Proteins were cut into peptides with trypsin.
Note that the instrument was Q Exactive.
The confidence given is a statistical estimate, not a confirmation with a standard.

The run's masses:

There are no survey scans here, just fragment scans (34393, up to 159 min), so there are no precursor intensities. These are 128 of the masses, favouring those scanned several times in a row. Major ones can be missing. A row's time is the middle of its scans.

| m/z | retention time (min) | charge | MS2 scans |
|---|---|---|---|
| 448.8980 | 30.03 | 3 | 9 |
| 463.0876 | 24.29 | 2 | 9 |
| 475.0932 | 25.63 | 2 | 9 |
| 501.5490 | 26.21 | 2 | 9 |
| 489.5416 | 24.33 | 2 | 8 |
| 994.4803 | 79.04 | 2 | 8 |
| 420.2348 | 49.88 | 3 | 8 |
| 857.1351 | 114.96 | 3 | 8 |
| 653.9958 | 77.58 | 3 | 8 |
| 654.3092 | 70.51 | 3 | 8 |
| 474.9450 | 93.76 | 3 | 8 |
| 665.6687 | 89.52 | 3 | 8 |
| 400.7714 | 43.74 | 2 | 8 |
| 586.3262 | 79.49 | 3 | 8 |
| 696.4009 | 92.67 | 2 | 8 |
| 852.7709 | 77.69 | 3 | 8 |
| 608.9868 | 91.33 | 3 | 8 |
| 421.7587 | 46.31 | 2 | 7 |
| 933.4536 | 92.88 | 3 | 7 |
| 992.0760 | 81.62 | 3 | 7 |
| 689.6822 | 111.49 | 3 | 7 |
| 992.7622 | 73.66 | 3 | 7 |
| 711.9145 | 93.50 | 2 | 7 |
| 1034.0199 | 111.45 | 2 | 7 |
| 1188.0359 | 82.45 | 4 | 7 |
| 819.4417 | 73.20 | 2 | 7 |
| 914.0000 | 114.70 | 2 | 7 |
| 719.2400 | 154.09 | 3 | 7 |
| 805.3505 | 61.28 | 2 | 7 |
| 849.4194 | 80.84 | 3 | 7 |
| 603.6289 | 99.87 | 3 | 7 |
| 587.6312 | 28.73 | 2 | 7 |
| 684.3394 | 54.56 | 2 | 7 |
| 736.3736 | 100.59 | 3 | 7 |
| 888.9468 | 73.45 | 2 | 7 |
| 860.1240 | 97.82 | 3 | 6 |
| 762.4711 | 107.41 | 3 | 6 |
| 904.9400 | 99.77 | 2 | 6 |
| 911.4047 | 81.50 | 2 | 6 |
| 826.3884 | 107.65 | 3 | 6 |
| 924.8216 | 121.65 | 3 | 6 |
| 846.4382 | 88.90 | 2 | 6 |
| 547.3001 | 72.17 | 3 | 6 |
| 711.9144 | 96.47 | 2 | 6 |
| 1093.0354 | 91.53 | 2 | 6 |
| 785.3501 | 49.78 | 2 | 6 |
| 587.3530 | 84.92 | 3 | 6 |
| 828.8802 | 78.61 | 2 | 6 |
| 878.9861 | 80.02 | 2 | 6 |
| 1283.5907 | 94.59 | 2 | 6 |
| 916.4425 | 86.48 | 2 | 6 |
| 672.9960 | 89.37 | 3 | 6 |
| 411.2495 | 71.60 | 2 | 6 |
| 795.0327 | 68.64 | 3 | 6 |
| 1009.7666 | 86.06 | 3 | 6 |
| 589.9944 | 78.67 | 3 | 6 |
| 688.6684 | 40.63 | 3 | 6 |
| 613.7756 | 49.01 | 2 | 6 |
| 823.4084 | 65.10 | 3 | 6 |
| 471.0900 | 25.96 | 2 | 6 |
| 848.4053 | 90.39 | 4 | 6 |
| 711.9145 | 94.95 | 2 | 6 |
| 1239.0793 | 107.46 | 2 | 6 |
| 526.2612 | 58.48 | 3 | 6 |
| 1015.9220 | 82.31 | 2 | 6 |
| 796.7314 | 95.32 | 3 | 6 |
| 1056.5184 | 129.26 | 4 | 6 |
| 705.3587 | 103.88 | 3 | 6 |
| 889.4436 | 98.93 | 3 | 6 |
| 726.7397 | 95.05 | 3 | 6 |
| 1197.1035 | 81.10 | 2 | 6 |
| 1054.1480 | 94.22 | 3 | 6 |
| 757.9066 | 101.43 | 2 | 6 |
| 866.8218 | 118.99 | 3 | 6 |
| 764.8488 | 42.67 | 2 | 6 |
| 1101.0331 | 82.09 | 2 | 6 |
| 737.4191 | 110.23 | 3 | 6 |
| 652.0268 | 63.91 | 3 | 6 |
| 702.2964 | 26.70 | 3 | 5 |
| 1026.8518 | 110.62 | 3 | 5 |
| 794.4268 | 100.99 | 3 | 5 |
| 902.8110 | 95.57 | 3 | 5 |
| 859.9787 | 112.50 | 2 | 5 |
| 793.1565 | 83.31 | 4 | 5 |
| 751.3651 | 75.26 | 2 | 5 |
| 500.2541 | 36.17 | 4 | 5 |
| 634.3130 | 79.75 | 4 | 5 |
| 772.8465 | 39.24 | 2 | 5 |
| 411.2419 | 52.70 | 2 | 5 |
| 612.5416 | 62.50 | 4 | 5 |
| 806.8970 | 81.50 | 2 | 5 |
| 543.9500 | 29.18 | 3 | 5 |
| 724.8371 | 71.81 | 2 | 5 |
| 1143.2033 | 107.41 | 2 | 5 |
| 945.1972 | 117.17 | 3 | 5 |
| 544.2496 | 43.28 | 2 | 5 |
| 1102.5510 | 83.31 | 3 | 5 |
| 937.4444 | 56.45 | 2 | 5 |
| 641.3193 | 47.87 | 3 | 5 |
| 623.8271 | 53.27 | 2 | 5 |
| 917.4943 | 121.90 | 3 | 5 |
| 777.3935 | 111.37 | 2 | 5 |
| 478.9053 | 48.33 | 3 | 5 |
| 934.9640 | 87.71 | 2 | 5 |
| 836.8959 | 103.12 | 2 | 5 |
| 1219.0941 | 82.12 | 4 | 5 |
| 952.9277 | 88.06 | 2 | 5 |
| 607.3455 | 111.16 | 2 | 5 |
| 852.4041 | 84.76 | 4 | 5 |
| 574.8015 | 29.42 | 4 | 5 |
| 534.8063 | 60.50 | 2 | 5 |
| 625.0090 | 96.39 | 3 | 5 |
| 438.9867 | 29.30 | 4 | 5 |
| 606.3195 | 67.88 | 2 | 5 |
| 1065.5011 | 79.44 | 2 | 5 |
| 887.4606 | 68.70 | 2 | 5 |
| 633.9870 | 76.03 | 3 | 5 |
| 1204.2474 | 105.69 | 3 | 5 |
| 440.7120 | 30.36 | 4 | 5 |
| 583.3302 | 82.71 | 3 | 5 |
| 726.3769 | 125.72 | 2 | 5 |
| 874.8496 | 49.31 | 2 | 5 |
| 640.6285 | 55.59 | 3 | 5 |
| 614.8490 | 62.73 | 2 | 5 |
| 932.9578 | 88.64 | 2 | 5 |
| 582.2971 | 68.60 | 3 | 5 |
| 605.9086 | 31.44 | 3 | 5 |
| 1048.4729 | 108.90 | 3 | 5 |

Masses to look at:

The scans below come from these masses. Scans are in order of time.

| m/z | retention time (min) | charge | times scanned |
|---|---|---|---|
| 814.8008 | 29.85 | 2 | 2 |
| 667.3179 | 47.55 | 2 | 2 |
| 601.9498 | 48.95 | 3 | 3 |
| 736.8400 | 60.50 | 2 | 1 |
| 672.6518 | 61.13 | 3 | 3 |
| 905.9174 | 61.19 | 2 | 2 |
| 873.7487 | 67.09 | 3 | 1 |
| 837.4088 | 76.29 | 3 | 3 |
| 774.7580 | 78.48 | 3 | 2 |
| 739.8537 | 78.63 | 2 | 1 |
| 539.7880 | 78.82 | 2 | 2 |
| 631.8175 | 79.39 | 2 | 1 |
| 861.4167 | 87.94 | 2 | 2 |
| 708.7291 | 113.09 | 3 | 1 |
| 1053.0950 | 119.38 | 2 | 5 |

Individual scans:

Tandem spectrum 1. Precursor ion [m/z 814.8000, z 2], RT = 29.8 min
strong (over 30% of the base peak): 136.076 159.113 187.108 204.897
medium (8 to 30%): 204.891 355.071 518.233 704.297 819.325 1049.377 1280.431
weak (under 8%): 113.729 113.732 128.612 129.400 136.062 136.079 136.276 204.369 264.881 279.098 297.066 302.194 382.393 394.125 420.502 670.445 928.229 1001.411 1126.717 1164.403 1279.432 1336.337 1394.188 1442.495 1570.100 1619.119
Assignments: 518.233 is y4 | 704.297 is y6 | 819.325 is y7 | 1049.377 is y9 | 1164.403 is y10 | 1279.432 is y11 | 1442.495 is y12 | 187.108 is b2 | 159.113 is a2 | 279.098 is internal YD | 394.125 is internal YDD | 136.076 is Y immonium | 1280.431 is y11 isotope
Candidates:
  SVYDDDDDADNRND (confidence 0.99)

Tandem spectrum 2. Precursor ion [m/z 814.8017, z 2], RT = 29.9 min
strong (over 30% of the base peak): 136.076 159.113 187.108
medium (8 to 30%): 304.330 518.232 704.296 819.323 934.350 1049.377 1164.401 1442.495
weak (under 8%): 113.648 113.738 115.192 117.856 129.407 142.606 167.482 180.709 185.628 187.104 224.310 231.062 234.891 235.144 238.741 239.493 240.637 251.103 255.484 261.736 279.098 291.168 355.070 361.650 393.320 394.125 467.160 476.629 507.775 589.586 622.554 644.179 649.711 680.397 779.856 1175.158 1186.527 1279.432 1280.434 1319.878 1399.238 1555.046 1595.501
The same precursor as scan 1 and at about the same time. Recurring here: scan 1's b2, y4, y6, y7, y9, y10, y11 and y12.
Assignments: 518.232 is y4 | 704.296 is y6 | 819.323 is y7 | 934.350 is y8 | 1049.377 is y9 | 1164.401 is y10 | 1279.432 is y11 | 1442.495 is y12 | 187.108 is b2 | 231.062 is y2-NH3 | 159.113 is a2 | 251.103 is internal YD-CO | 279.098 is internal YD | 394.125 is internal YDD | 136.076 is Y immonium | 1280.434 is y11 isotope
Candidates:
  SVYDDDDDADNRND (confidence 0.99)

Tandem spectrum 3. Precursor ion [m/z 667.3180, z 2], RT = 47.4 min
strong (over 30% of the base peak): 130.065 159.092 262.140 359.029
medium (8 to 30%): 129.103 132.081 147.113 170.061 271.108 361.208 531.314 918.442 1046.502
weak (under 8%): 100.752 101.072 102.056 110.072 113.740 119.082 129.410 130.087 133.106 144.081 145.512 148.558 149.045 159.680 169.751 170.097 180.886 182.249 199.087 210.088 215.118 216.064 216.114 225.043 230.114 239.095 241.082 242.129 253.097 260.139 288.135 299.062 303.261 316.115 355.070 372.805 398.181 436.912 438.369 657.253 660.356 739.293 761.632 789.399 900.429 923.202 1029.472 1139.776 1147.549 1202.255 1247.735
Assignments: 147.113 is y1 | 262.140 is y2 | 361.208 is y3 | 531.314 is y5 | 660.356 is y6 | 789.399 is y7 | 918.442 is y8 | 1046.502 is y9 | 1147.549 is y10 | 288.135 is b2 | 129.103 is y1-H2O | 130.087 is y1-NH3 | 900.429 is y8-H2O | 1029.472 is y9-NH3 | 398.181 is b3-H2O | 657.253 is b5-NH3 | 260.139 is a2 | 230.114 is internal TQ | 316.115 is internal EEG | 101.072 is Q immonium | 102.056 is E immonium | 159.092 is W immonium
Candidates:
  WTQEEEGIVDK (confidence 0.99)

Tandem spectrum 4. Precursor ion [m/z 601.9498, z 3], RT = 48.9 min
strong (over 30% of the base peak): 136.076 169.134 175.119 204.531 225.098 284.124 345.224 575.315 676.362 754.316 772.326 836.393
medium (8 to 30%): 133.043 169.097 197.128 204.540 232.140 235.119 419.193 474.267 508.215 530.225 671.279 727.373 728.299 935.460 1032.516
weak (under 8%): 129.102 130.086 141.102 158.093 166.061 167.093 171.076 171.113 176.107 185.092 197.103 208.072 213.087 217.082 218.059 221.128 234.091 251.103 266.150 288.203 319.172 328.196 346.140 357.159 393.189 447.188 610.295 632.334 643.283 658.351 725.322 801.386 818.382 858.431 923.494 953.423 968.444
Assignments: 175.119 is y1 | 232.140 is y2 | 345.224 is y3 | 474.267 is y4 | 575.315 is y5 | 676.362 is y6 | 836.393 is y7 | 935.460 is y8 | 1032.516 is y9 | 225.098 is b2 | 393.189 is b4 | 508.215 is b5 | 671.279 is b6 | 772.326 is b7 | 968.444 is b9 | 158.093 is y1-NH3 | 328.196 is y3-NH3 | 658.351 is y6-H2O | 818.382 is y7-H2O | 754.316 is b7-H2O | 197.103 is a2 | 643.283 is a6 | 141.102 is internal PA-CO | 169.097 is internal PA | 169.134 is internal PV-CO | 171.113 is internal LG | 197.128 is internal PV | 235.119 is internal HP | 284.124 is internal PAD | 357.159 is internal PVC(+57.02) | 447.188 is internal PADY | 133.043 is C(cam) immonium | 136.076 is Y immonium
Candidates:
  SHPADYTPVC(+57.02)TTELGR (confidence 0.99)

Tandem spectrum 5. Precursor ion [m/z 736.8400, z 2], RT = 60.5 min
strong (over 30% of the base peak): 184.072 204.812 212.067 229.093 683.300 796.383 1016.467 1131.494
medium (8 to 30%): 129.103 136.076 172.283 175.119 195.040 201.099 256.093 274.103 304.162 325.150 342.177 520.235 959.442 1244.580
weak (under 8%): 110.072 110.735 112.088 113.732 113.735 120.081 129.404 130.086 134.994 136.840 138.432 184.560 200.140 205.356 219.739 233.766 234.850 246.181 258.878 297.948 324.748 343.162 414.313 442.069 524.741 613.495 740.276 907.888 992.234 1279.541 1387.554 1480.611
Assignments: 175.119 is y1 | 304.162 is y2 | 520.235 is y4 | 683.300 is y5 | 796.383 is y6 | 959.442 is y7 | 1016.467 is y8 | 1131.494 is y9 | 1244.580 is y10 | 229.093 is b2 | 342.177 is b3 | 212.067 is b2-NH3 | 325.150 is b3-NH3 | 201.099 is a2 | 343.162 is internal NLD | 112.088 is R-NH3 immonium | 136.076 is Y immonium
Candidates:
  NNLDGYLYSEER (confidence 0.99)

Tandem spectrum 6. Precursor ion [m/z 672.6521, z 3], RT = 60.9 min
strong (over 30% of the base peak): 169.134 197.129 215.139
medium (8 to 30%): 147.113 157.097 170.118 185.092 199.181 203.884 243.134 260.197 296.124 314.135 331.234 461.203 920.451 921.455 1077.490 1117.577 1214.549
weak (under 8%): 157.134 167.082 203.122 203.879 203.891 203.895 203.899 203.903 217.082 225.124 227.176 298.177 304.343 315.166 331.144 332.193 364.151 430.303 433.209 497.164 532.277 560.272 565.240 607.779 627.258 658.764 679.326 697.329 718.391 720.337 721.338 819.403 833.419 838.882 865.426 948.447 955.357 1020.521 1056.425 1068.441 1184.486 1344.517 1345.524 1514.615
Assignments: 147.113 is y1 | 260.197 is y2 | 331.234 is y3 | 430.303 is y4 | 718.391 is y6 | 833.419 is y7 | 948.447 is y8 | 1077.490 is y9 | 1214.549 is y10 | 607.779 is y10++ | 838.882 is y14++ | 243.134 is b2 | 225.124 is b2-H2O | 921.455 is b8-H2O | 215.139 is a2 | 157.097 is internal PS-CO | 167.082 is internal PS-H2O | 185.092 is internal PS | 217.082 is internal SE | 296.124 is internal PSE-H2O | 298.177 is internal IPS | 314.135 is internal PSE | 331.144 is internal C(+57.02)VA | 364.151 is internal SEF | 461.203 is internal PSEF | 497.164 is internal HEDD | 560.272 is internal PSEFV | 697.329 is internal PSEFVH
Candidates:
  EIPSEFVHEDDQC(+57.02)VAIK (confidence 0.99)

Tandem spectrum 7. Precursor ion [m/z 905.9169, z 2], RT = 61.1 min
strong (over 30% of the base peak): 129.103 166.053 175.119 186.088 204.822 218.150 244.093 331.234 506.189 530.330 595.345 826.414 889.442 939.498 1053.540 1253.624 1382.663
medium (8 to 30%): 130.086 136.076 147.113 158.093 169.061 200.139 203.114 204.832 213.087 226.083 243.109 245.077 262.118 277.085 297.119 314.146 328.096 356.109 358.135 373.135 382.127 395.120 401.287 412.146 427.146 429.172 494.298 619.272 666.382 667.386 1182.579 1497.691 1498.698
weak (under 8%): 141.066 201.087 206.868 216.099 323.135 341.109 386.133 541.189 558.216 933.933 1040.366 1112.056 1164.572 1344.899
Assignments: 147.113 is y1 | 218.150 is y2 | 331.234 is y3 | 494.298 is y4 | 595.345 is y5 | 666.382 is y6 | 826.414 is y7 | 939.498 is y8 | 1053.540 is y9 | 1182.579 is y10 | 1253.624 is y11 | 1382.663 is y12 | 1497.691 is y13 | 186.088 is b2 | 314.146 is b3 | 429.172 is b4 | 558.216 is b5 | 129.103 is y1-H2O | 130.086 is y1-NH3 | 200.139 is y2-H2O | 1164.572 is y10-H2O | 169.061 is b2-NH3 | 297.119 is b3-NH3 | 412.146 is b4-NH3 | 541.189 is b5-NH3 | 158.093 is a2 | 201.087 is internal EA | 216.099 is internal QD-CO | 243.109 is internal NQ | 244.093 is internal QD | 245.077 is internal DE | 358.135 is internal NQD | 373.135 is internal QDE | 136.076 is Y immonium | 1498.698 is y13 isotope
Candidates:
  ANQDEAENLC(+57.02)ATYLAK (confidence 0.99)

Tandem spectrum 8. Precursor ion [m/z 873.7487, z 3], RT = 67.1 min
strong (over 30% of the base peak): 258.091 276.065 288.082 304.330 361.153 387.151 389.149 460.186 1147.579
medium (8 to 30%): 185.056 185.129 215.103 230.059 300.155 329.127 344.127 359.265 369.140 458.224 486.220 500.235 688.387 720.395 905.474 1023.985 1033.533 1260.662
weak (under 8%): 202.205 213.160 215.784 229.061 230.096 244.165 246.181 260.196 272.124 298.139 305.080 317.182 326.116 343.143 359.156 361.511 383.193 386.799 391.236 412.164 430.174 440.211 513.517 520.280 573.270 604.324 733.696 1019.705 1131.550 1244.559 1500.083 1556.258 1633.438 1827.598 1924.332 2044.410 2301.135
Assignments: 246.181 is y2 | 359.265 is y3 | 688.387 is y6 | 1147.579 is y10 | 1023.985 is y18++ | 276.065 is b2 | 389.149 is b3 | 460.186 is b4 | 573.270 is b5 | 361.153 is a3 | 185.129 is internal IA | 213.160 is internal LV | 230.096 is internal PC(+57.02)-CO | 258.091 is internal PC(+57.02) | 300.155 is internal DIA | 329.127 is internal PC(+57.02)A | 430.174 is internal PC(+57.02)AT
Candidates:
  C(+57.02)DIALPC(+57.02)ATQNEVSKEDAEELVK (confidence 0.90)

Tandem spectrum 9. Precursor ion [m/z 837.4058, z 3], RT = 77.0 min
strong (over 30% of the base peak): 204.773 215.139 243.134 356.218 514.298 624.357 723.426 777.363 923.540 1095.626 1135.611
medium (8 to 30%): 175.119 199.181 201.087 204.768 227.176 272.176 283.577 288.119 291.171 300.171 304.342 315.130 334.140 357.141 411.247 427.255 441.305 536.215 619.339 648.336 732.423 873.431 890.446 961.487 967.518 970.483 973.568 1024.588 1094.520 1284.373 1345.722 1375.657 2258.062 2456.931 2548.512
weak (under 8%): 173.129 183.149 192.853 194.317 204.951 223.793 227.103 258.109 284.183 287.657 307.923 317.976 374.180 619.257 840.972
Assignments: 175.119 is y1 | 411.247 is y3 | 624.357 is y6 | 723.426 is y7 | 923.540 is y9 | 1024.588 is y10 | 1095.626 is y11 | 1345.722 is y13 | 288.119 is b3 | 357.141 is b4-H2O
Candidates:
  SAESSATSEESVSYATSIVGGVVHR (confidence 0.90)

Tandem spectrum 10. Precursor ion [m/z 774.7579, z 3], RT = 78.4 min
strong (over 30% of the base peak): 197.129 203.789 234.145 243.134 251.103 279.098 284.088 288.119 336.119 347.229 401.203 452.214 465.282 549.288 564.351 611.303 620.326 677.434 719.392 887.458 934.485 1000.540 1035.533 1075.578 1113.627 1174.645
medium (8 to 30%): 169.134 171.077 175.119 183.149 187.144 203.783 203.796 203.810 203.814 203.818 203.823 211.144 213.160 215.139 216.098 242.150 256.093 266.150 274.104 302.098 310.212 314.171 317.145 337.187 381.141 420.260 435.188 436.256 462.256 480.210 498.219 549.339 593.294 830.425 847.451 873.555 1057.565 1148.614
Assignments: none
Candidates: unidentified

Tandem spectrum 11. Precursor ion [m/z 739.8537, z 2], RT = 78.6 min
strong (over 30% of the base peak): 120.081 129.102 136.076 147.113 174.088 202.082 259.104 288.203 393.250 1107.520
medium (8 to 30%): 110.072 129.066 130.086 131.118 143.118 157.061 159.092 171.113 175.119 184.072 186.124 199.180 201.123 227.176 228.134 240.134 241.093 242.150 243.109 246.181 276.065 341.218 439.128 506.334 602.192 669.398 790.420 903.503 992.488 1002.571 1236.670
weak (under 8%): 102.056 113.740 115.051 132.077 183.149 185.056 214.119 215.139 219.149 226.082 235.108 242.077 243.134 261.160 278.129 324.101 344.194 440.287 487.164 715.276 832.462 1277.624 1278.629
Assignments: 147.113 is y1 | 246.181 is y2 | 393.250 is y3 | 506.334 is y4 | 669.398 is y5 | 832.462 is y6 | 992.488 is y7 | 1107.520 is y8 | 1277.624 is y10 | 202.082 is b2 | 259.104 is b3 | 129.102 is y1-H2O | 130.086 is y1-NH3 | 184.072 is b2-H2O | 185.056 is b2-NH3 | 241.093 is b3-H2O | 242.077 is b3-NH3 | 174.088 is a2 | 143.118 is internal GI-CO | 171.113 is internal GI | 261.160 is internal IF | 276.065 is internal DC(+57.02) | 324.101 is internal C(+57.02)Y | 439.128 is internal DC(+57.02)Y | 487.164 is internal C(+57.02)YY | 602.192 is internal DC(+57.02)YY | 120.081 is F immonium | 136.076 is Y immonium | 1278.629 is y10 isotope
Candidates:
  NSGIDC(+57.02)YYIFVK (confidence 0.99)

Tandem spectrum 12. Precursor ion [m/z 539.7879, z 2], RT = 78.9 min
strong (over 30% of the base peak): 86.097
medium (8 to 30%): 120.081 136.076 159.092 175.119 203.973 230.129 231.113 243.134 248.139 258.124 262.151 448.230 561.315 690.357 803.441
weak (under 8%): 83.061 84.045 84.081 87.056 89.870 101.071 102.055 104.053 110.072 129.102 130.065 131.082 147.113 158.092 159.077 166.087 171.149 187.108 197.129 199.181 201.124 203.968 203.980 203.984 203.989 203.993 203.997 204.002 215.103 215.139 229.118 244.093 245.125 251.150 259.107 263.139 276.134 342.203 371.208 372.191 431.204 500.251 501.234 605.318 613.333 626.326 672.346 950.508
Assignments: 175.119 is y1 | 262.151 is y2 | 448.230 is y3 | 561.315 is y4 | 690.357 is y5 | 803.441 is y6 | 950.508 is y7 | 276.134 is b2 | 158.092 is y1-NH3 | 245.125 is y2-NH3 | 431.204 is y3-NH3 | 672.346 is y5-H2O | 258.124 is b2-H2O | 259.107 is b2-NH3 | 371.208 is b3-H2O | 372.191 is b3-NH3 | 500.251 is b4-H2O | 501.234 is b4-NH3 | 613.333 is b5-H2O | 101.071 is a1 | 248.139 is a2 | 215.139 is internal LE-CO | 243.134 is internal LE | 84.045 is E-H2O immonium | 86.097 is L/I immonium | 102.055 is E immonium | 120.081 is F immonium | 159.092 is W immonium
Candidates:
  QFLEIWSR (confidence 0.99)

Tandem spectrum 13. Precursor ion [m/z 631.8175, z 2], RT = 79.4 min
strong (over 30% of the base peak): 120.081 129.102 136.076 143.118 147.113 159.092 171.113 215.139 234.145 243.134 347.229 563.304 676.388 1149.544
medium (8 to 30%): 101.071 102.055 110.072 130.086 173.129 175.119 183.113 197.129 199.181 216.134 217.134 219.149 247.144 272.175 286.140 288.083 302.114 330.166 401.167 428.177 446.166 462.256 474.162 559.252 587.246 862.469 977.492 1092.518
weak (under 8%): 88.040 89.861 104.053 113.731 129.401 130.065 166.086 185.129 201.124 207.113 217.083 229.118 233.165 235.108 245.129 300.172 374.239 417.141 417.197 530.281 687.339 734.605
Assignments: 147.113 is y1 | 234.145 is y2 | 347.229 is y3 | 462.256 is y4 | 563.304 is y5 | 676.388 is y6 | 862.469 is y7 | 977.492 is y8 | 1092.518 is y9 | 1149.544 is y10 | 171.113 is b2 | 286.140 is b3 | 401.167 is b4 | 587.246 is b5 | 129.102 is y1-H2O | 130.086 is y1-NH3 | 216.134 is y2-H2O | 143.118 is a2 | 559.252 is a5 | 173.129 is internal LS-CO | 183.113 is internal LS-H2O | 197.129 is internal IT-H2O | 201.124 is internal LS | 215.139 is internal IT | 217.083 is internal TD | 229.118 is internal DL | 272.175 is internal WI-CO | 288.083 is internal GDD | 300.172 is internal WI | 302.114 is internal DW | 330.166 is internal ITD | 417.141 is internal DDW | 417.197 is internal TDLS | 474.162 is internal GDDW | 88.040 is D immonium | 159.092 is W immonium
Candidates:
  IGDDWITDLSK (confidence 0.99)

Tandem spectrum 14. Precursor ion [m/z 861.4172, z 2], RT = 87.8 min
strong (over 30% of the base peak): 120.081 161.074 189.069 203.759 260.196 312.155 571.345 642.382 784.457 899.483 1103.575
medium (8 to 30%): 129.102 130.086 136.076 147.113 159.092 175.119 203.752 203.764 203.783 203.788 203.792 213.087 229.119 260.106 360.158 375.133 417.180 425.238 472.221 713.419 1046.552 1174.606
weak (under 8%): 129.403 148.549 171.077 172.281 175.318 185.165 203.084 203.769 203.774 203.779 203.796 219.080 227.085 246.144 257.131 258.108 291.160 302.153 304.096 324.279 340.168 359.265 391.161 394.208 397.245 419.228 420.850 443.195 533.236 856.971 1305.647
Assignments: 147.113 is y1 | 260.196 is y2 | 359.265 is y3 | 571.345 is y5 | 642.382 is y6 | 713.419 is y7 | 784.457 is y8 | 899.483 is y9 | 1046.552 is y10 | 1103.575 is y11 | 1174.606 is y12 | 1305.647 is y13 | 189.069 is b2 | 302.153 is b3 | 417.180 is b4 | 129.102 is y1-H2O | 130.086 is y1-NH3 | 161.074 is a2 | 203.084 is internal MA | 213.087 is internal PD | 229.119 is internal LD | 258.108 is internal DAA | 260.106 is internal MAG | 312.155 is internal PDV | 360.158 is internal MLD | 375.133 is internal DMAG | 391.161 is internal AGFD | 425.238 is internal PDVI | 120.081 is F immonium
Candidates:
  GMLDMAGFDAAAPDVIK (confidence 0.99)

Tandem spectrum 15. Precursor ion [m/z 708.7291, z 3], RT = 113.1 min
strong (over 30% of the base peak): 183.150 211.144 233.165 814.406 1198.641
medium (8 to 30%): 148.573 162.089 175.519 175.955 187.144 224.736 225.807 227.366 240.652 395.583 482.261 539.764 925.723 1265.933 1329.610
Assignments: none
Candidates: unassigned

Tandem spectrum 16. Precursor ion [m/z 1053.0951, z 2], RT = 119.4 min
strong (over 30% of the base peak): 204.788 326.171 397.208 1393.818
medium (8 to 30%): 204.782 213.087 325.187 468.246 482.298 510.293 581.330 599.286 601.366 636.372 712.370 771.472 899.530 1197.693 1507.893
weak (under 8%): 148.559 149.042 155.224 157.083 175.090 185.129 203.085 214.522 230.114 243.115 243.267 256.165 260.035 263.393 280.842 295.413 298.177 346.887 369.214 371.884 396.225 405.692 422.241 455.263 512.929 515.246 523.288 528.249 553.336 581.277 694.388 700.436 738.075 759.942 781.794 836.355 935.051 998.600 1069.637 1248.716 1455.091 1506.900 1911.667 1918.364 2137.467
Assignments: 601.366 is y5 | 700.436 is y6 | 771.472 is y7 | 899.530 is y9 | 998.600 is y10 | 1069.637 is y11 | 1197.693 is y12 | 1393.818 is y14 | 1506.900 is y15 | 203.085 is b2 | 528.249 is b5 | 599.286 is b6 | 712.370 is b7 | 581.277 is b6-H2O | 175.090 is a2 | 325.187 is internal PVQ | 326.171 is internal PDL | 396.225 is internal PVQA | 397.208 is internal PDLA | 455.263 is internal VQNL | 510.293 is internal PDLAL | 1507.893 is y15 isotope
Candidates:
  AMPDLALPVQAVGAAVQNLVK (confidence 0.99)

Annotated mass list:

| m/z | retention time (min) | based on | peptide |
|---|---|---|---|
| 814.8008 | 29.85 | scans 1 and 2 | SVYDDDDDADNRND |
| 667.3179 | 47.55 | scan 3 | WTQEEEGIVDK |
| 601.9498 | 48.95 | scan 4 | SHPADYTPVC(+57.02)TTELGR |
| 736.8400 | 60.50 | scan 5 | NNLDGYLYSEER |
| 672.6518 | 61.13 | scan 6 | EIPSEFVHEDDQC(+57.02)VAIK |
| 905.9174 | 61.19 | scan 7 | ANQDEAENLC(+57.02)ATYLAK |
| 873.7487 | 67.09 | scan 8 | C(+57.02)DIALPC(+57.02)ATQNEVSKEDAEELVK |
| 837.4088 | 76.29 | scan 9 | SAESSATSEESVSYATSIVGGVVHR |
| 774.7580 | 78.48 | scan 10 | unassigned |
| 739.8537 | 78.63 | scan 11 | NSGIDC(+57.02)YYIFVK |
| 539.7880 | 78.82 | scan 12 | QFLEIWSR |
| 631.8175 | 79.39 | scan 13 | IGDDWITDLSK |
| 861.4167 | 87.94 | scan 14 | GMLDMAGFDAAAPDVIK |
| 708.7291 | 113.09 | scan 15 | unassigned |
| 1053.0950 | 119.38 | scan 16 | AMPDLALPVQAVGAAVQNLVK |